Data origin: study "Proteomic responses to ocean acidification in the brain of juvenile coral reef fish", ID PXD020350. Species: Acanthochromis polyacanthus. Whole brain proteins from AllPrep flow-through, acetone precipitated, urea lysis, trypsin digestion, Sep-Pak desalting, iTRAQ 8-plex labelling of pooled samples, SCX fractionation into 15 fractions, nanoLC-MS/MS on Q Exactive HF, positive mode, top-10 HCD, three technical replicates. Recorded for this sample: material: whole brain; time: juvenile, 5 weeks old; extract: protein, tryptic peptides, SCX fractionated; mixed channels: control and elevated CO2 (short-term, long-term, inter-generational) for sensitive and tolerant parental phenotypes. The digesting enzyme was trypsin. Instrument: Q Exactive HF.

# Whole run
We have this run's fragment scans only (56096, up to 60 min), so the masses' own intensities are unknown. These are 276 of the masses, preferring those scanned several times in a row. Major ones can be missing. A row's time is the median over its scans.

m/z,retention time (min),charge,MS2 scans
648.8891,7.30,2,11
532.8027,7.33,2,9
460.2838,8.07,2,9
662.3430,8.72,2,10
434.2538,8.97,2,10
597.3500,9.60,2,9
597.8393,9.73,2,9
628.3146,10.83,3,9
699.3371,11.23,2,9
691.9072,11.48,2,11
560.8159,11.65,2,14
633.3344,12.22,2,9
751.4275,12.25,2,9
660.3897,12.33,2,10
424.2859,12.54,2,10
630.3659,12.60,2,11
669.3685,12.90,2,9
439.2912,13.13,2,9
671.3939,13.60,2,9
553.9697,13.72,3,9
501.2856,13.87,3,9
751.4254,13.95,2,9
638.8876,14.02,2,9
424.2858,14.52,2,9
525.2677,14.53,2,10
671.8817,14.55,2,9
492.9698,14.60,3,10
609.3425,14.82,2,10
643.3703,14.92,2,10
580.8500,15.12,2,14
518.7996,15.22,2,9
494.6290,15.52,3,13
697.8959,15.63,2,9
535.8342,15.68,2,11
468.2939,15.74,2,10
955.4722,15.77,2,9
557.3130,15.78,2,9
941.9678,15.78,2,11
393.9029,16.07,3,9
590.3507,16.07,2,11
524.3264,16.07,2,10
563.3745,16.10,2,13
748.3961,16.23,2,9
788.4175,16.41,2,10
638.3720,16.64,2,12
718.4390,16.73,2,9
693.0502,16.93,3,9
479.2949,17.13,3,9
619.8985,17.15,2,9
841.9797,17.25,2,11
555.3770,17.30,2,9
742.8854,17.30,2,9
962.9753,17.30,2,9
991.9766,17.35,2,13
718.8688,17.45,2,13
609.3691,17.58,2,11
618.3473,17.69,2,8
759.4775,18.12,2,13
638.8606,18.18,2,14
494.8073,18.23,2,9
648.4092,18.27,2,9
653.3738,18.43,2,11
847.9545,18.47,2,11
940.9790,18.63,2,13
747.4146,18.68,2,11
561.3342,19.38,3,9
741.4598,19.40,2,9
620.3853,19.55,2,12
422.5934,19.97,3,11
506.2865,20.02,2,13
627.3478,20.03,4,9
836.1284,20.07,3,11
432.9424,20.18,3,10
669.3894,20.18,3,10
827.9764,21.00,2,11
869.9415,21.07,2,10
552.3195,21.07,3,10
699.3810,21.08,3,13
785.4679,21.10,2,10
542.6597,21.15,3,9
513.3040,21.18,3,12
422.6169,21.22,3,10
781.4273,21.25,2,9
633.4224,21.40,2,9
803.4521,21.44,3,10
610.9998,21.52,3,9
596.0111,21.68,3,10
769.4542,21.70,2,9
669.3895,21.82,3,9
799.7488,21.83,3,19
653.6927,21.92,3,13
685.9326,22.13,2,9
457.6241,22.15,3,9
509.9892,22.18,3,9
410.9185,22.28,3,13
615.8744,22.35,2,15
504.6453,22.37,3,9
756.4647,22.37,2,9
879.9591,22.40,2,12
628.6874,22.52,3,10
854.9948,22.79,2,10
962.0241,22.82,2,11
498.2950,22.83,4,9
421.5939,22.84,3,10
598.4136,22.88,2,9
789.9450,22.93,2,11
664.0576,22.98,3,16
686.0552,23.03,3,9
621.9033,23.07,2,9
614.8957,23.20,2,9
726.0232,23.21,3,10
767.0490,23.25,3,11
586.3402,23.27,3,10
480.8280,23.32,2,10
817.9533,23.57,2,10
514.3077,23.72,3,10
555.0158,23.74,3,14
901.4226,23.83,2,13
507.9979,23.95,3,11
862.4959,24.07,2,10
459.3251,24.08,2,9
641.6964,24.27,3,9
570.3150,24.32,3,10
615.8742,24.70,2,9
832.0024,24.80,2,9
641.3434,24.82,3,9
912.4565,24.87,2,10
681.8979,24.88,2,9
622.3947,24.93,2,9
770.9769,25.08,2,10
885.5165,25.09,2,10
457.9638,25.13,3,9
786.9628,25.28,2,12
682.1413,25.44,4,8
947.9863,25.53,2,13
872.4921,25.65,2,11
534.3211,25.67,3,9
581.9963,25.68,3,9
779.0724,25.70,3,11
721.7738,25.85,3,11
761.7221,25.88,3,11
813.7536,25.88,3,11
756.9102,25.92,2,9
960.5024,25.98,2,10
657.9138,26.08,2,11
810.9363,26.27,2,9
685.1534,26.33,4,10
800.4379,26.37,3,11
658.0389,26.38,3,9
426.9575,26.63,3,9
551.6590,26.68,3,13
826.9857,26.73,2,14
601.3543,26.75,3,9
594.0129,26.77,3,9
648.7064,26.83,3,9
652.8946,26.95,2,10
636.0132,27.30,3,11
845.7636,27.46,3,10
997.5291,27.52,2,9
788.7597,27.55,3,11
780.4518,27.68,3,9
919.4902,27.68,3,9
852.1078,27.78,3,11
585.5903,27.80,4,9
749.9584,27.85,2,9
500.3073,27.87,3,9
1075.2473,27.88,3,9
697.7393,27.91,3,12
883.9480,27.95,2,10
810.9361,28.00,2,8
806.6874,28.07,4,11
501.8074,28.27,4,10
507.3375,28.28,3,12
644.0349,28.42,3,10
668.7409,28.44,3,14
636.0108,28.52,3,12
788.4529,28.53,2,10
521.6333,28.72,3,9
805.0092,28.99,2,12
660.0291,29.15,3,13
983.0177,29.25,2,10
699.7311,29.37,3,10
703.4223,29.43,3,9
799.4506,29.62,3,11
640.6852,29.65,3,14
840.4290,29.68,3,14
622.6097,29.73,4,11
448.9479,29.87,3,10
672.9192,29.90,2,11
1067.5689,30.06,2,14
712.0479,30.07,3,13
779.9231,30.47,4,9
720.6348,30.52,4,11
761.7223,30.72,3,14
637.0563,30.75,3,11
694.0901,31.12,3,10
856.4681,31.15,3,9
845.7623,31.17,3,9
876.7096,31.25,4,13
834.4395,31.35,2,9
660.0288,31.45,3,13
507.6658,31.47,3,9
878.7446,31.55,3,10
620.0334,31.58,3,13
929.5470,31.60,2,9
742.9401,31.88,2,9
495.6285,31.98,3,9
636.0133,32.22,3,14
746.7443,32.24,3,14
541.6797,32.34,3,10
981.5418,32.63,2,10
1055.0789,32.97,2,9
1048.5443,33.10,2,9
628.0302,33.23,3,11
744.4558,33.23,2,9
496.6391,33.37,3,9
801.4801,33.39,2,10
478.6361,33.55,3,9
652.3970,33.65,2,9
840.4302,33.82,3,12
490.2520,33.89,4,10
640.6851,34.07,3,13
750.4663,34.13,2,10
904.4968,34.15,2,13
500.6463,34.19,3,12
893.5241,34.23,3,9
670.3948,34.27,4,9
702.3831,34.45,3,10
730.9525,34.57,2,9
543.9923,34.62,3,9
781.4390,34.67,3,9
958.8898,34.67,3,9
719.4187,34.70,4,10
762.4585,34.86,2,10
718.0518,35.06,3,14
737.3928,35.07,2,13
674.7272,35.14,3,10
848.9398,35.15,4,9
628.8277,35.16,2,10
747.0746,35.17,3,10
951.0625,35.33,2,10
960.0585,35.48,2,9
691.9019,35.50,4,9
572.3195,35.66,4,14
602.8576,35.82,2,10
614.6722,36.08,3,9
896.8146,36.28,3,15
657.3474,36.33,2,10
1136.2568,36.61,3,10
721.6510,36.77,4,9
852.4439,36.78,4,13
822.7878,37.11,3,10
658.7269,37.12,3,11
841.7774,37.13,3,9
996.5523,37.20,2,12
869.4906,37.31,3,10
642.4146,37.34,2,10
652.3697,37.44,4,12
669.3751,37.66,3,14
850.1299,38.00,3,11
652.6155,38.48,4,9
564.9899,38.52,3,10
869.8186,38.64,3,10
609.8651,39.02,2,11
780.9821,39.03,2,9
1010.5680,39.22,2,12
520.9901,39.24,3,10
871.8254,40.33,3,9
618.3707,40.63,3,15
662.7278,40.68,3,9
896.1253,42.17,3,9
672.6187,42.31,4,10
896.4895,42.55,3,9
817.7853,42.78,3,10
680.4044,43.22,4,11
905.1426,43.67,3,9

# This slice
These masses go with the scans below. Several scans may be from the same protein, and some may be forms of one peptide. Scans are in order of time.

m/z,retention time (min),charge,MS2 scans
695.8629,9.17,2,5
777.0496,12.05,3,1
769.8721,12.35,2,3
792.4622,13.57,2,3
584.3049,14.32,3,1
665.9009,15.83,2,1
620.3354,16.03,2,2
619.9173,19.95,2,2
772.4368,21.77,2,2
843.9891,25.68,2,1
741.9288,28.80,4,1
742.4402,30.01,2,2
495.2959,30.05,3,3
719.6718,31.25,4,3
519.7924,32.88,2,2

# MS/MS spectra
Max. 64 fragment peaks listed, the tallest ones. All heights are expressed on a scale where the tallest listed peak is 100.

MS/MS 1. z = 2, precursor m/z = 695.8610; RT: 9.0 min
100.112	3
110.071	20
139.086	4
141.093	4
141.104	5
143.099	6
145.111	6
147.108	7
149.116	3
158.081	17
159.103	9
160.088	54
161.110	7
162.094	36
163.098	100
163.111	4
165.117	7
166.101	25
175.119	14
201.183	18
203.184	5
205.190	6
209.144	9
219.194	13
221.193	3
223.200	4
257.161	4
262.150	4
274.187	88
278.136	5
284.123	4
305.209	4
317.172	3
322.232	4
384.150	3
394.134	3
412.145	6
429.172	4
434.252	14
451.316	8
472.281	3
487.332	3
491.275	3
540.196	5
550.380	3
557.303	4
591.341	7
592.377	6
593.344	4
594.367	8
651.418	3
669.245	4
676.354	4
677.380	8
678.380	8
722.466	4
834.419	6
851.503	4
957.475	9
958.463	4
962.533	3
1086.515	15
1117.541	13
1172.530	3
Best hit: (+304.21)-EGGQSAPADVR, 99%
Source protein: Gelsolin (A0A3Q1FS92)
Marked peaks: y1 = 175.119 | y2 = 274.187 | y5 = 557.303 | y10 = 957.475 | b1 = 434.252 | b2 = 491.275 | b4 = 676.354 | b6 = 834.419 | b9 = 1117.541 | y2-NH3 = 257.161 | int PAD = 284.123

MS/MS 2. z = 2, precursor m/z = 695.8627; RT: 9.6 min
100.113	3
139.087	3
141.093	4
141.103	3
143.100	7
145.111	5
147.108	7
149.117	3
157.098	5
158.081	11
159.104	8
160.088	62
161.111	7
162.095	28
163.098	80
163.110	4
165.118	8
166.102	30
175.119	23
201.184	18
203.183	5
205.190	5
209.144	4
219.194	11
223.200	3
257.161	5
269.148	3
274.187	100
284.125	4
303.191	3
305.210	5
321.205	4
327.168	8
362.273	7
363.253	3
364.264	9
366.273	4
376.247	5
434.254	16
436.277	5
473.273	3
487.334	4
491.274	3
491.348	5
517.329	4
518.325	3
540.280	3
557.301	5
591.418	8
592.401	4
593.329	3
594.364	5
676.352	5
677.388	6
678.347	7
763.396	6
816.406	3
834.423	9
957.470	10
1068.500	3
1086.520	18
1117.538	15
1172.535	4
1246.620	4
The same precursor as scan 1. Shared peaks include that scan's b2, b4, b6, b9, y1, y2, y5 and y10.
Best hit: (+304.21)-EGGQSAPADVR, 99%
Source protein: Gelsolin (A0A3Q1FS92)
Marked peaks: y1 = 175.119 | y2 = 274.187 | y5 = 557.301 | y10 = 957.470 | b1 = 434.254 | b2 = 491.274 | b4 = 676.352 | b6 = 834.423 | b9 = 1117.538 | y2-NH3 = 257.161 | y5-NH3 = 540.280 | b6-H2O = 816.406 | int PAD = 284.125 | int SAPA = 327.168 | tag ion = 305.210

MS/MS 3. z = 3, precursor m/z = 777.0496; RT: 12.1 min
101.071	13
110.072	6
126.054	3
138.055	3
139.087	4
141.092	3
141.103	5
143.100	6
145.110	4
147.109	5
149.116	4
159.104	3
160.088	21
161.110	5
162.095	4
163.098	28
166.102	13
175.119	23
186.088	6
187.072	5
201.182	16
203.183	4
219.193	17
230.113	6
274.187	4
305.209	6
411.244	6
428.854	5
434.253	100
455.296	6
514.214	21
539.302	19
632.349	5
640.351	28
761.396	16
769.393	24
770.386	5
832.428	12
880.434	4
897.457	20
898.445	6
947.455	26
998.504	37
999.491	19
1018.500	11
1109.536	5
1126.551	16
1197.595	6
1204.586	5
Best hit: (+304.21)-EPTEADANAQTQETGAHVR, 99%
Source protein: Calmodulin regulated spectrin-associated protein family, member 2a (A0A3Q1GEY3)
Marked peaks: y1 = 175.119 | y2 = 274.187 | y3 = 411.244 | y5 = 539.302 | y6 = 640.351 | y7 = 769.393 | y8 = 897.457 | y9 = 998.504 | y10 = 1126.551 | y11 = 1197.595 | b1 = 434.253 | b3 = 632.349 | b4 = 761.396 | b5 = 832.428 | b6 = 947.455 | b7 = 1018.500 | y8-NH3 = 880.434 | y10-NH3 = 1109.536 | int AN = 186.088 | int AD = 187.072 | int QT = 230.113 | int PTEAD = 514.214 | Imm-Q = 101.071 | Imm-H = 110.072 | tag ion = 305.209

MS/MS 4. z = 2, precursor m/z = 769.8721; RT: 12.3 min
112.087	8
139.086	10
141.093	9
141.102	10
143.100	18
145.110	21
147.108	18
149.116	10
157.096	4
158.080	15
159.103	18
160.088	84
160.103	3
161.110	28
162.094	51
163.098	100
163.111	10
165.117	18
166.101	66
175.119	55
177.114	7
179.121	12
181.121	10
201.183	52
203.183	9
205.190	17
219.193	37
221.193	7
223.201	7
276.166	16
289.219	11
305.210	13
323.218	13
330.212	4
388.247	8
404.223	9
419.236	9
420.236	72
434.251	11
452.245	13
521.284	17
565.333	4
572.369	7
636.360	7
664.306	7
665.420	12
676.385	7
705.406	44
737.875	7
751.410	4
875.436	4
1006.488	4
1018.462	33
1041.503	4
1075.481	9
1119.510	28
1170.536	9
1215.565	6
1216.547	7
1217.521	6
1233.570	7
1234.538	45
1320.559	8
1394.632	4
Best hit: (+304.21)-DTPQEMEQTR, 99%
Source protein: Cullin 2 (A0A3Q1GN17)
Marked peaks: y1 = 175.119 | y2 = 276.166 | y3 = 404.223 | y5 = 664.306 | y8 = 1018.462 | y9 = 1119.510 | b1 = 420.236 | b2 = 521.284 | b5 = 875.436 | b6 = 1006.488 | Imm-R-NH3 = 112.087 | tag ion = 305.210

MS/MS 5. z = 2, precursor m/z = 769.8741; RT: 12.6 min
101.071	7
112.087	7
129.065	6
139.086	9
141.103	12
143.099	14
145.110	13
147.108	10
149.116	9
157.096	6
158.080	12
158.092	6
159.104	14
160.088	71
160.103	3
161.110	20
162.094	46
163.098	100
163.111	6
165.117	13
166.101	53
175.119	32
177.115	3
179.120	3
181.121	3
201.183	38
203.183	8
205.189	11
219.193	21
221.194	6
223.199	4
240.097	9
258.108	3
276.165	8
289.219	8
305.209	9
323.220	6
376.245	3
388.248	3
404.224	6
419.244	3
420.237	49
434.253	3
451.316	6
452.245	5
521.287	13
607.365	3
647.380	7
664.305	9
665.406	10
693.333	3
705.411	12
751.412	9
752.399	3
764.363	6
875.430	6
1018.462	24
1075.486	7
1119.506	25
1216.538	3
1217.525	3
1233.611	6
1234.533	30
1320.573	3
The same precursor as scan 4 and at about the same time. Recurring here: that scan's b2, b5, y1, y2, y3, y5, y8 and y9.
Best hit: (+304.21)-DTPQEMEQTR, 99%
Source protein: Cullin 2 (A0A3Q1GN17)
Marked peaks: y1 = 175.119 | y2 = 276.165 | y3 = 404.224 | y5 = 664.305 | y8 = 1018.462 | y9 = 1119.506 | b1 = 420.237 | b2 = 521.287 | b5 = 875.430 | y1-NH3 = 158.092 | Imm-Q = 101.071 | Imm-R-NH3 = 112.087 | tag ion = 305.209

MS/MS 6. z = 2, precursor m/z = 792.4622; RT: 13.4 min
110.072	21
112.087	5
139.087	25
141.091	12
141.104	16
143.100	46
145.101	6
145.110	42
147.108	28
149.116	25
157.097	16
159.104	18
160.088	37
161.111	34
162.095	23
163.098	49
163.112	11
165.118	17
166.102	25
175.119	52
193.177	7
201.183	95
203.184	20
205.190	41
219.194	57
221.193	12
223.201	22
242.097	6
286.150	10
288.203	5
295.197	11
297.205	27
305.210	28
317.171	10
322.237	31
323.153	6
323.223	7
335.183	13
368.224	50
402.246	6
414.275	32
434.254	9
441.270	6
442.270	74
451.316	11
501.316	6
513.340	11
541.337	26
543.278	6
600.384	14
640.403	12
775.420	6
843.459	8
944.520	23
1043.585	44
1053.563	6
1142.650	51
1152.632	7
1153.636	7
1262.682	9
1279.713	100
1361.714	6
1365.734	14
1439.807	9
Best hit: (+304.21)-HVVTNEVVVQR, 99%
Source protein: Gelsolin (A0A3Q1FS92)
Marked peaks: y1 = 175.119 | y3 = 402.246 | y4 = 501.316 | y5 = 600.384 | y7 = 843.459 | y8 = 944.520 | y9 = 1043.585 | y10 = 1142.650 | b1 = 442.270 | b2 = 541.337 | b3 = 640.403 | y2-NH3 = 286.150 | a1 = 414.275 | a2 = 513.340 | Imm-H = 110.072 | Imm-R-NH3 = 112.087 | tag ion = 305.210

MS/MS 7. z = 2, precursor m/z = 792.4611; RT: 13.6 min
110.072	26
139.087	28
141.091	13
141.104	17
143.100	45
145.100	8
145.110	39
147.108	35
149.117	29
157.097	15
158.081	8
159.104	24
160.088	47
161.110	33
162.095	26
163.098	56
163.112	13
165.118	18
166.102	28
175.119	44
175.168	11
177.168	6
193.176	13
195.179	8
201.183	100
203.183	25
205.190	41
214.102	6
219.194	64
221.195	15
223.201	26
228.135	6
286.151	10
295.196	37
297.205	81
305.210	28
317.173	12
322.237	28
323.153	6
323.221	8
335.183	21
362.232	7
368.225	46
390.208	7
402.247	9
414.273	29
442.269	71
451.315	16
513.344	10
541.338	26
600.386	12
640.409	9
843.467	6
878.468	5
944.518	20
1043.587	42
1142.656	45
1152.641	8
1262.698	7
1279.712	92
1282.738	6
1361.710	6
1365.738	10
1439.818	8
Same precursor as scan 6 and at about the same time. Recurring here: that scan's b3, y1, y3, y5, y7, y8, y9 and y10.
Best hit: (+304.21)-HVVTNEVVVQR, 99%
Source protein: Gelsolin (A0A3Q1FS92)
Marked peaks: y1 = 175.119 | y3 = 402.247 | y5 = 600.386 | y7 = 843.467 | y8 = 944.518 | y9 = 1043.587 | y10 = 1142.656 | b1 = 442.269 | b2 = 541.338 | b3 = 640.409 | y2-NH3 = 286.151 | a1 = 414.273 | a2 = 513.344 | Imm-H = 110.072

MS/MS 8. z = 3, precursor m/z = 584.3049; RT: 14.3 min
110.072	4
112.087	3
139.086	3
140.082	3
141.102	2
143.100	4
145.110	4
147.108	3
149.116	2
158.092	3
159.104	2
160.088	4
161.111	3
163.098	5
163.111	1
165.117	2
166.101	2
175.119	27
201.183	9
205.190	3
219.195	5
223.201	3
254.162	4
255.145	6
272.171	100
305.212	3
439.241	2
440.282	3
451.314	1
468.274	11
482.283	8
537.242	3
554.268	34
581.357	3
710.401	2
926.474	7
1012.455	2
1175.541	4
Best hit: (+304.21)-YIETDPANRDPR, 99%
Source protein: Gelsolin (A0A3Q1FS92)
Marked peaks: y1 = 175.119 | y2 = 272.171 | b1 = 468.274 | b2 = 581.357 | b3 = 710.401 | b5 = 926.474 | y1-NH3 = 158.092 | y2-H2O = 254.162 | y2-NH3 = 255.145 | a1 = 440.282 | int PANR = 439.241 | int PANRD = 554.268 | Imm-R-NH3 = 112.087 | tag ion = 305.212

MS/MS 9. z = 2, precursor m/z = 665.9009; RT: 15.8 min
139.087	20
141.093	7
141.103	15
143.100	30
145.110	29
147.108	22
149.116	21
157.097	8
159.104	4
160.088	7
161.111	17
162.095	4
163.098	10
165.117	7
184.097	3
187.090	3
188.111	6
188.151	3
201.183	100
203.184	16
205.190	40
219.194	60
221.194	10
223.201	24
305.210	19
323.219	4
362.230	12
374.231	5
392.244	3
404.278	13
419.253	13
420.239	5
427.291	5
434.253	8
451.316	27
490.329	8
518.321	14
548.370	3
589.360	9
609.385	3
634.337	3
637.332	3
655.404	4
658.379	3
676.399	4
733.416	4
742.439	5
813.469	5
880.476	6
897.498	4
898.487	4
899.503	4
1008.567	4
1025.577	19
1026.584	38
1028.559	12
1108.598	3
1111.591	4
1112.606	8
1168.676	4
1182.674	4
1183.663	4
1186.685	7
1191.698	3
Best hit: (+304.21)-GGVASGFK(+304.21), 90%
Source protein: Gelsolin (A0A3Q1FS92)
Marked peaks: y1 = 451.316 | y3 = 655.404 | y4 = 742.439 | y5 = 813.469 | b1 = 362.230 | b2 = 419.253 | b3 = 518.321 | b4 = 589.360 | b5 = 676.399 | b6 = 733.416 | b7 = 880.476 | b5-H2O = 658.379 | a3 = 490.329 | tag ion = 305.210

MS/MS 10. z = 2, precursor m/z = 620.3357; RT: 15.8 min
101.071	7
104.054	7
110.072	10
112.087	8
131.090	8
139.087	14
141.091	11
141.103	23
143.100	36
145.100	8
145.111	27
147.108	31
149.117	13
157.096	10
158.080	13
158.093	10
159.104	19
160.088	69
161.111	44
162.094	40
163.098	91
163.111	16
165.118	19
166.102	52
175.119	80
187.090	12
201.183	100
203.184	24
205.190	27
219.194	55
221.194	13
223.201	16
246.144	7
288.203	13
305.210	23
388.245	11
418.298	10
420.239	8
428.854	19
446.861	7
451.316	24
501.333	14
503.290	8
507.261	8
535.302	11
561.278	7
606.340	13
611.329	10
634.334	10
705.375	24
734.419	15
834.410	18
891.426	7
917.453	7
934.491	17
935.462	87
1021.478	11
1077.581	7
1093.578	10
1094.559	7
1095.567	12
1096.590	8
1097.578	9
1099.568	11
Best hit: (+304.21)-TEAMASAVR, 90%
Source protein: Gelsolin (A0A3Q1FS92)
Marked peaks: y1 = 175.119 | y5 = 503.290 | y6 = 634.334 | y7 = 705.375 | y8 = 834.410 | b2 = 535.302 | b3 = 606.340 | y1-NH3 = 158.093 | precursor-H2O(2+) = 611.329 | Imm-M = 104.054 | Imm-R-NH3 = 112.087 | tag ion = 305.210

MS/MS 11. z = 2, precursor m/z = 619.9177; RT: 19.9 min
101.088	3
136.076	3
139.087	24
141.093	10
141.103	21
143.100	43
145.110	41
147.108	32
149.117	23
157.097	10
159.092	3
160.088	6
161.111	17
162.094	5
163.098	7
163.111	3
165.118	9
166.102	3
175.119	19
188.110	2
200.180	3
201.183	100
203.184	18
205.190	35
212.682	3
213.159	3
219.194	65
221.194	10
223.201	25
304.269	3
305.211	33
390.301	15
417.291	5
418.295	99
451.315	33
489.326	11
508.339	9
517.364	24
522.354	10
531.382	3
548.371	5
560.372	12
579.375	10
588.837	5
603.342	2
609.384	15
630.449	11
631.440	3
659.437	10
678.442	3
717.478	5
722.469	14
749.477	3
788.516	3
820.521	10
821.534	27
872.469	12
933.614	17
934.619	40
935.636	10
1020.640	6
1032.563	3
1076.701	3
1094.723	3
Best hit: no confident match

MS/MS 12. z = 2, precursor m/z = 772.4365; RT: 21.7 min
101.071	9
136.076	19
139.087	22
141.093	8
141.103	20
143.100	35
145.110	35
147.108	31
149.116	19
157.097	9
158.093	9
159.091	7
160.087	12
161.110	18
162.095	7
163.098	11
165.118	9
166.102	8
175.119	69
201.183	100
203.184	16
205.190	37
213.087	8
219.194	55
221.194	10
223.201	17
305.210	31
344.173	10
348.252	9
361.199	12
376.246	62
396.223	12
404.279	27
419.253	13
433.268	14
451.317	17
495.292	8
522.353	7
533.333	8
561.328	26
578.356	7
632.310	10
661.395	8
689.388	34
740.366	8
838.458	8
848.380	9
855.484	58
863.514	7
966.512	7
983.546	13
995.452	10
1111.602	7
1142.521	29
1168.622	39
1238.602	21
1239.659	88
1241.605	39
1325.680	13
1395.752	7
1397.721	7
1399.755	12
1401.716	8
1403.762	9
Best hit: (+304.21)-AGQQPGLQVWR, 99%
Source protein: Gelsolin (A0A3Q1FS92)
Marked peaks: y1 = 175.119 | y2 = 361.199 | y7 = 855.484 | y8 = 983.546 | y9 = 1111.602 | y10 = 1168.622 | b1 = 376.246 | b2 = 433.268 | b3 = 561.328 | b4 = 689.388 | y1-NH3 = 158.093 | y2-NH3 = 344.173 | y7-NH3 = 838.458 | y8-NH3 = 966.512 | a1 = 348.252 | a3 = 533.333 | a4 = 661.395 | int QPGL = 396.223 | int PGLQV = 495.292 | Imm-Q = 101.071 | Imm-W = 159.091 | tag ion = 305.210

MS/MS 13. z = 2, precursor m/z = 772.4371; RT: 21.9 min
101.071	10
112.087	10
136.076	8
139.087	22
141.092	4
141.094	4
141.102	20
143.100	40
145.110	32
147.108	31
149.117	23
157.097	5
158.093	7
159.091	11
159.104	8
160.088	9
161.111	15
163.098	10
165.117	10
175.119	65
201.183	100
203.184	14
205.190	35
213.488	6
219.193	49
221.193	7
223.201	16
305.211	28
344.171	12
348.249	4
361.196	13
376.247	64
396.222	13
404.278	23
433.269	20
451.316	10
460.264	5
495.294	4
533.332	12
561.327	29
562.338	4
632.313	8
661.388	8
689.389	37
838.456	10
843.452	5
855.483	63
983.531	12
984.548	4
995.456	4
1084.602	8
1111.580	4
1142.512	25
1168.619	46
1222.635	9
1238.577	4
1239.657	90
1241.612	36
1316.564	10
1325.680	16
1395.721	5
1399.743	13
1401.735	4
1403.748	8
The same precursor as scan 12 and at about the same time. Recurring here: scan 12's b3, b4, y1, y2, y7, y8, y9 and y10.
Best hit: (+304.21)-AGQQPGLQVWR, 99%
Source protein: Gelsolin (A0A3Q1FS92)
Marked peaks: y1 = 175.119 | y2 = 361.196 | y3 = 460.264 | y7 = 855.483 | y8 = 983.531 | y9 = 1111.580 | y10 = 1168.619 | b1 = 376.247 | b2 = 433.269 | b3 = 561.327 | b4 = 689.389 | b6 = 843.452 | b8 = 1084.602 | y1-NH3 = 158.093 | y2-NH3 = 344.171 | y7-NH3 = 838.456 | a1 = 348.249 | a3 = 533.332 | a4 = 661.388 | int QPGL = 396.222 | Imm-Q = 101.071 | Imm-R-NH3 = 112.087 | Imm-W = 159.091 | tag ion = 305.211

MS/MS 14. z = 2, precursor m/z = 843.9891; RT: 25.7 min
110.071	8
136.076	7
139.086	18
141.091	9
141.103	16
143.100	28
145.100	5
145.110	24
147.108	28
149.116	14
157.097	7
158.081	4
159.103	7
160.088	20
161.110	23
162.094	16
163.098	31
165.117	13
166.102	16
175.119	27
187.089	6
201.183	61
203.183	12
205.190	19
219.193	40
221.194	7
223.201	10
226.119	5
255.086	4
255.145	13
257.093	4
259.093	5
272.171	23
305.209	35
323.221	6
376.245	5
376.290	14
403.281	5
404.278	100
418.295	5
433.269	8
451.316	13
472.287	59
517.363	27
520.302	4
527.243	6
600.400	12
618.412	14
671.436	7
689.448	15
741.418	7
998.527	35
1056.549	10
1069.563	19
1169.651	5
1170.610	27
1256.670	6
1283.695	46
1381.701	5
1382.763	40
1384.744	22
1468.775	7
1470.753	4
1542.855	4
Best hit: (+304.21)-VLTAPQSVDSIPR, 99%
Source protein: Calmodulin regulated spectrin-associated protein family, member 2a (A0A3Q1GEY3)
Marked peaks: y1 = 175.119 | y2 = 272.171 | y4 = 472.287 | y9 = 998.527 | y10 = 1069.563 | y11 = 1170.610 | y12 = 1283.695 | b1 = 404.278 | b2 = 517.363 | b3 = 618.412 | b4 = 689.448 | y2-NH3 = 255.145 | b3-H2O = 600.400 | b4-H2O = 671.436 | int PQSVD = 527.243

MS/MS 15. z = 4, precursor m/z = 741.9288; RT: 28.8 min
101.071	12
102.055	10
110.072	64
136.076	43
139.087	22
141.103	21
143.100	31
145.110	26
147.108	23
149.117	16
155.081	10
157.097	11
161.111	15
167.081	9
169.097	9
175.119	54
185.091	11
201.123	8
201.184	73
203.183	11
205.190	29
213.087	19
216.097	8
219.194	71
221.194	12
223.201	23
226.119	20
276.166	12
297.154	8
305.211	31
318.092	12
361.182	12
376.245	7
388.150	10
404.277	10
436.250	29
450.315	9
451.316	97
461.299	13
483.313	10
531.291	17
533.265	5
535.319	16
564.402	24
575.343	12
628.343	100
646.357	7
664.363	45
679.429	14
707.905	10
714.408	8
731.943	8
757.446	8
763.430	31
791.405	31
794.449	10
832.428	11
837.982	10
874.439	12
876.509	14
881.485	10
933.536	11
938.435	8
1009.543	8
Best hit: (+304.21)-MVEVLGPK(+304.21)PDLPAGASDDIK(+304.21), 99%
Source protein: Gelsolin (A0A3Q1FS92)
Marked peaks: y1 = 451.316 | y2 = 564.402 | y3 = 679.429 | y4 = 794.449 | y5 = 881.485 | y7 = 1009.543 | b1 = 436.250 | b2 = 535.319 | b3 = 664.363 | b4 = 763.430 | b5 = 876.509 | b6 = 933.536 | b8(2+) = 731.943 | b10(2+) = 837.982 | b3-H2O = 646.357 | int GAS = 216.097 | int PAG = 226.119 | int PAGA = 297.154 | int SDD = 318.092 | Imm-E = 102.055 | tag ion = 305.211

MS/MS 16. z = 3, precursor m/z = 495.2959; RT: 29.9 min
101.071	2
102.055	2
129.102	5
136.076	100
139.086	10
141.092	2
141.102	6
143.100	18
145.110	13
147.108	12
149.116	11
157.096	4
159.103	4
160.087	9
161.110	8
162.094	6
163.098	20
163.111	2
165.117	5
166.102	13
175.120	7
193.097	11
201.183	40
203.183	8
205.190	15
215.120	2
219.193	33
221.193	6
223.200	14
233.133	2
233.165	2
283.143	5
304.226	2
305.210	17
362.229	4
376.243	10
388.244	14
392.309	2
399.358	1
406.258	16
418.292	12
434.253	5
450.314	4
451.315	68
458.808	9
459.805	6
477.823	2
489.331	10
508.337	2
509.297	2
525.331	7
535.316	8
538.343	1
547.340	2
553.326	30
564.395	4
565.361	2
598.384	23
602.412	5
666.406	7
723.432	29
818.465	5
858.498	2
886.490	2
Best hit: (+304.21)-TFLGYFK(+304.21), 99%
Source protein: Gelsolin (A0A3Q1FS92)
Marked peaks: y1 = 451.315 | y2 = 598.384 | y4 = 818.465 | b1 = 406.258 | b2 = 553.326 | b3 = 666.406 | b4 = 723.432 | b5 = 886.490 | b2-H2O = 535.316 | a2 = 525.331 | a5 = 858.498 | Imm-Y = 136.076 | tag ion = 305.210

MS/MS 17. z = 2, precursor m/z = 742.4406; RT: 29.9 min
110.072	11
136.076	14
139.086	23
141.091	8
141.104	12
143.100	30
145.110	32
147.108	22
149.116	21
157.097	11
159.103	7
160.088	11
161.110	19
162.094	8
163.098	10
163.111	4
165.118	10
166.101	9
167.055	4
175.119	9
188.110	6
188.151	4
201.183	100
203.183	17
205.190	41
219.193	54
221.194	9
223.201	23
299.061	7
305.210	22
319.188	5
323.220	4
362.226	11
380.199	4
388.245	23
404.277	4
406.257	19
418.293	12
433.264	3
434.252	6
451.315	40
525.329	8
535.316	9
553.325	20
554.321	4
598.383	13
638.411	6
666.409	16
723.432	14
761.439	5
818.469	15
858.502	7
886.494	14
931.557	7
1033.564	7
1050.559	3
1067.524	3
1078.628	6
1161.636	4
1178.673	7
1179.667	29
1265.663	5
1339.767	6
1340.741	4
Same neutral mass as scan 16, at another charge and at about the same time. The peaks in common include scan 16's b1, b2, b3, b4, b5, y1, y2 and y4.
Best hit: (+304.21)-TFLGYFK(+304.21), 99%
Source protein: Gelsolin (A0A3Q1FS92)
Marked peaks: y1 = 451.315 | y2 = 598.383 | y3 = 761.439 | y4 = 818.469 | y5 = 931.557 | y6 = 1078.628 | b1 = 406.257 | b2 = 553.325 | b3 = 666.409 | b4 = 723.432 | b5 = 886.494 | b6 = 1033.564 | b2-H2O = 535.316 | a2 = 525.329 | a3 = 638.411 | a5 = 858.502 | Imm-Y = 136.076 | tag ion = 305.210

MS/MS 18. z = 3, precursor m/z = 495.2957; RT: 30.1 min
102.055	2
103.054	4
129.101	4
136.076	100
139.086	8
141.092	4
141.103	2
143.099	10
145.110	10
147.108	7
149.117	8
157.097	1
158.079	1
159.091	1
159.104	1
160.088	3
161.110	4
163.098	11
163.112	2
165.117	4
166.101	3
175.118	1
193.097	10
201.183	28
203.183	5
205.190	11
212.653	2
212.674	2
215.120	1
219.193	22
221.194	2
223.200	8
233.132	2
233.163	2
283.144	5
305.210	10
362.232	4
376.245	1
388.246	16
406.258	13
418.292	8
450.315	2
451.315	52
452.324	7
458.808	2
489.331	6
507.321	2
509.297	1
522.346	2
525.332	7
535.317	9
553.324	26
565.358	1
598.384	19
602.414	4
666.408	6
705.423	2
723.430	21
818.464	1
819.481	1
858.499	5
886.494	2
The same precursor as scan 16 and at about the same time. Shared peaks include that scan's b1, b2, b3, b4, b5, y1, y2 and y4.
Best hit: (+304.21)-TFLGYFK(+304.21), 99%
Source protein: Gelsolin (A0A3Q1FS92)
Marked peaks: y1 = 451.315 | y2 = 598.384 | y4 = 818.464 | b1 = 406.258 | b2 = 553.324 | b3 = 666.408 | b4 = 723.430 | b5 = 886.494 | b2-H2O = 535.317 | b4-H2O = 705.423 | a2 = 525.332 | a5 = 858.499 | Imm-Y = 136.076 | tag ion = 305.210

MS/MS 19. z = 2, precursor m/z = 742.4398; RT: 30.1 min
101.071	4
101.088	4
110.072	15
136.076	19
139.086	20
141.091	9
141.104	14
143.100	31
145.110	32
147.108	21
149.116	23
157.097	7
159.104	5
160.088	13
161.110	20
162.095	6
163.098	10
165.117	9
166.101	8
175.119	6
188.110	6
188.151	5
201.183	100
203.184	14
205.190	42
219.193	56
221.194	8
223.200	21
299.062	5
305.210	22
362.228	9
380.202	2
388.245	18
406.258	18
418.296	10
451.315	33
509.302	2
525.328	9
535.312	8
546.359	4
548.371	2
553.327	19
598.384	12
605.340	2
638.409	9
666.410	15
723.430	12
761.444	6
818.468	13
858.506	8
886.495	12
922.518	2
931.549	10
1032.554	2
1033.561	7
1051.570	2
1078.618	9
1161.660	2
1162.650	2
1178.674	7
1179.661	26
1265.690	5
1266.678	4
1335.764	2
The same neutral mass as scan 18, at another charge and at about the same time. Shared peaks include that scan's b1, b2, b3, b4, b5, y1, y2 and y4.
Best hit: (+304.21)-TFLGYFK(+304.21), 99%
Source protein: Gelsolin (A0A3Q1FS92)
Marked peaks: y1 = 451.315 | y2 = 598.384 | y3 = 761.444 | y4 = 818.468 | y5 = 931.549 | y6 = 1078.618 | b1 = 406.258 | b2 = 553.327 | b3 = 666.410 | b4 = 723.430 | b5 = 886.495 | b6 = 1033.561 | b2-H2O = 535.312 | a2 = 525.328 | a3 = 638.409 | Imm-Y = 136.076 | tag ion = 305.210

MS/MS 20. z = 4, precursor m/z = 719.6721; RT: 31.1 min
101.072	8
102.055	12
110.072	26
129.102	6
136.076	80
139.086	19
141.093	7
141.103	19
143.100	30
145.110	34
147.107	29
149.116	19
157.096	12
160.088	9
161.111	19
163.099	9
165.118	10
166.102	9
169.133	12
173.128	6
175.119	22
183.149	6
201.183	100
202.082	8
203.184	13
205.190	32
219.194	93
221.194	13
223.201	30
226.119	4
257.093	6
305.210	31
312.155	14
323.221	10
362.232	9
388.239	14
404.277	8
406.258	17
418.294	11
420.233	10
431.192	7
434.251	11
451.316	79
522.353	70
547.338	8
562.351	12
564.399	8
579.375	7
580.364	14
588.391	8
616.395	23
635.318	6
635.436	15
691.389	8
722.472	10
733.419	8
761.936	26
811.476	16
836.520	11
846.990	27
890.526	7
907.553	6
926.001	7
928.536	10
Best hit: (+304.21)-DK(+304.21)DQTVGLGVAYIANSIAK(+304.21), 99%
Source protein: Gelsolin (A0A3Q1FS92)
Marked peaks: y1 = 451.316 | y2 = 522.353 | y3 = 635.436 | y4 = 722.472 | y5 = 836.520 | y6 = 907.553 | b1 = 420.233 | b8(2+) = 733.419 | b9(2+) = 761.936 | b10(2+) = 811.476 | b11(2+) = 846.990 | b12(2+) = 928.536 | y6-NH3 = 890.526 | Imm-Q = 101.072 | Imm-Y = 136.076 | tag ion = 305.210

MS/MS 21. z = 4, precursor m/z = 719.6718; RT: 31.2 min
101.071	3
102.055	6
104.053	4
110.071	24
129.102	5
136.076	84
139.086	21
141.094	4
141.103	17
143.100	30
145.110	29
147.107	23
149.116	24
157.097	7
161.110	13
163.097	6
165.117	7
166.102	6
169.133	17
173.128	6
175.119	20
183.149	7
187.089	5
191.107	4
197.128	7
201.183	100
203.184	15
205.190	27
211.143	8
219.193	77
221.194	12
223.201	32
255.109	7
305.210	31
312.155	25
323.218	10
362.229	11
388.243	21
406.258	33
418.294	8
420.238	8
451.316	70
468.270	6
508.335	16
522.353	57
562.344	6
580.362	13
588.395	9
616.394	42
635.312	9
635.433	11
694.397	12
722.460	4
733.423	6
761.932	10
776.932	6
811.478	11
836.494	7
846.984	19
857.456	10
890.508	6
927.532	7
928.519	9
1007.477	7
Same precursor as scan 20 and at about the same time. Recurring here: scan 20's b9(2+), b10(2+), b11(2+), b12(2+), y1, y2, y3 and y4.
Best hit: (+304.21)-DK(+304.21)DQTVGLGVAYIANSIAK(+304.21), 99%
Source protein: Gelsolin (A0A3Q1FS92)
Marked peaks: y1 = 451.316 | y2 = 522.353 | y3 = 635.433 | y4 = 722.460 | b1 = 420.238 | b8(2+) = 733.423 | b9(2+) = 761.932 | b10(2+) = 811.478 | b11(2+) = 846.984 | b12(2+) = 928.519 | y6-NH3 = 890.508 | Imm-Q = 101.071 | Imm-Y = 136.076 | tag ion = 305.210

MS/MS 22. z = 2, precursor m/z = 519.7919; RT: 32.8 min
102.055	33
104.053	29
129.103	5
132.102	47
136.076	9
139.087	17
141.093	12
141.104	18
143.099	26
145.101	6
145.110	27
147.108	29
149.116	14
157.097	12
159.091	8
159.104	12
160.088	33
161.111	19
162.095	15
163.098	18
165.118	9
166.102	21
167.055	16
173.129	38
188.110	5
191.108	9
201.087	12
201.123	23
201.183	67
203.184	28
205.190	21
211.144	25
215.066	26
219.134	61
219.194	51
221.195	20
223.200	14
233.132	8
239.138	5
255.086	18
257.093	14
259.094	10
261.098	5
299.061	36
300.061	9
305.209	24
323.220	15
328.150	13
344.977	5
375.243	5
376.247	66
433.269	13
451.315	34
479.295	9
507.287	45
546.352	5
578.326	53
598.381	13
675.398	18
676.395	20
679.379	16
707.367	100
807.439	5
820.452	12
Best hit: (+304.21)-AMAELSL, 99%
Source protein: Gelsolin (A0A3Q1FS92)
Marked peaks: y1 = 132.102 | y2 = 219.134 | b1 = 376.247 | b2 = 507.287 | b3 = 578.326 | b4 = 707.367 | b5 = 820.452 | y2-H2O = 201.123 | a2 = 479.295 | Imm-E = 102.055 | Imm-M = 104.053

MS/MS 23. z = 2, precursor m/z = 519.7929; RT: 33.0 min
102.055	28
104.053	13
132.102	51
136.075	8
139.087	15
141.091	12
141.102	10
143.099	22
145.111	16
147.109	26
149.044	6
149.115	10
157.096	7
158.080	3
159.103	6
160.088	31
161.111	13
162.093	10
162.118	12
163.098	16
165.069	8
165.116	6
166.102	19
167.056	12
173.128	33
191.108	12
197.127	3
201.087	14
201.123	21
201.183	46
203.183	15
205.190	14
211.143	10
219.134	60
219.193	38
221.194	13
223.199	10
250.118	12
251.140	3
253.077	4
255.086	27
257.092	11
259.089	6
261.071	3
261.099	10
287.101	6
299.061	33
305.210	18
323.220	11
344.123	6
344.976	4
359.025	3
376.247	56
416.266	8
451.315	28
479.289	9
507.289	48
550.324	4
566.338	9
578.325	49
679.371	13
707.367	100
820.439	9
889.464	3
Same precursor as scan 22 and at about the same time. Shared peaks include that scan's b1, b2, b3, b4, b5, y1 and y2.
Best hit: (+304.21)-AMAELSL, 99%
Source protein: Gelsolin (A0A3Q1FS92)
Marked peaks: y1 = 132.102 | y2 = 219.134 | b1 = 376.247 | b2 = 507.289 | b3 = 578.325 | b4 = 707.367 | b5 = 820.439 | y2-H2O = 201.123 | b6-H2O = 889.464 | a2 = 479.289 | a3 = 550.324 | a4 = 679.371 | Imm-E = 102.055 | Imm-M = 104.053 | tag ion = 305.210

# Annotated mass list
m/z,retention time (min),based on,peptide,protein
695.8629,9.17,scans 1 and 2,(+304.21)-EGGQSAPADVR,Gelsolin (A0A3Q1FS92)
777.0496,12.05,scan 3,(+304.21)-EPTEADANAQTQETGAHVR,"Calmodulin regulated spectrin-associated protein family, member 2a (A0A3Q1GEY3)"
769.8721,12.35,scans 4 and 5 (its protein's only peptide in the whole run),(+304.21)-DTPQEMEQTR,Cullin 2 (A0A3Q1GN17) (rests on one peptide)
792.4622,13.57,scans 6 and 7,(+304.21)-HVVTNEVVVQR,Gelsolin (A0A3Q1FS92)
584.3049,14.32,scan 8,(+304.21)-YIETDPANRDPR,Gelsolin (A0A3Q1FS92)
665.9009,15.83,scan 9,(+304.21)-GGVASGFK(+304.21),Gelsolin (A0A3Q1FS92)
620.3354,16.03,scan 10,(+304.21)-TEAMASAVR,Gelsolin (A0A3Q1FS92)
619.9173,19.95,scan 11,unassigned,-
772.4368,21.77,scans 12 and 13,(+304.21)-AGQQPGLQVWR,Gelsolin (A0A3Q1FS92)
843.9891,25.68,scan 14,(+304.21)-VLTAPQSVDSIPR,"Calmodulin regulated spectrin-associated protein family, member 2a (A0A3Q1GEY3)"
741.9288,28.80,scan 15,(+304.21)-MVEVLGPK(+304.21)PDLPAGASDDIK(+304.21),Gelsolin (A0A3Q1FS92)
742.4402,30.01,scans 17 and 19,(+304.21)-TFLGYFK(+304.21),Gelsolin (A0A3Q1FS92)
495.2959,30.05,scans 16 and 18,(+304.21)-TFLGYFK(+304.21),Gelsolin (A0A3Q1FS92)
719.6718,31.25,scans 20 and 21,(+304.21)-DK(+304.21)DQTVGLGVAYIANSIAK(+304.21),Gelsolin (A0A3Q1FS92)
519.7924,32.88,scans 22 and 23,(+304.21)-AMAELSL,Gelsolin (A0A3Q1FS92)

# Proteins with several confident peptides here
- Scans 1, 2, 6, 7, 8, 9, 10, 12, 13, 15, 16, 17, 18, 19, 20, 21, 22 and 23: 10 peptides of Gelsolin (A0A3Q1FS92). These scans cover residues 11-21, 105-111, 119-137, 219-238, 347-365, 512-522, 678-698 and 733-739 of its 739 residues.
- Scans 3 and 14: 2 peptides of Calmodulin regulated spectrin-associated protein family, member 2a (A0A3Q1GEY3). These scans cover residues 931-943 and 1007-1025 of its 1477 residues.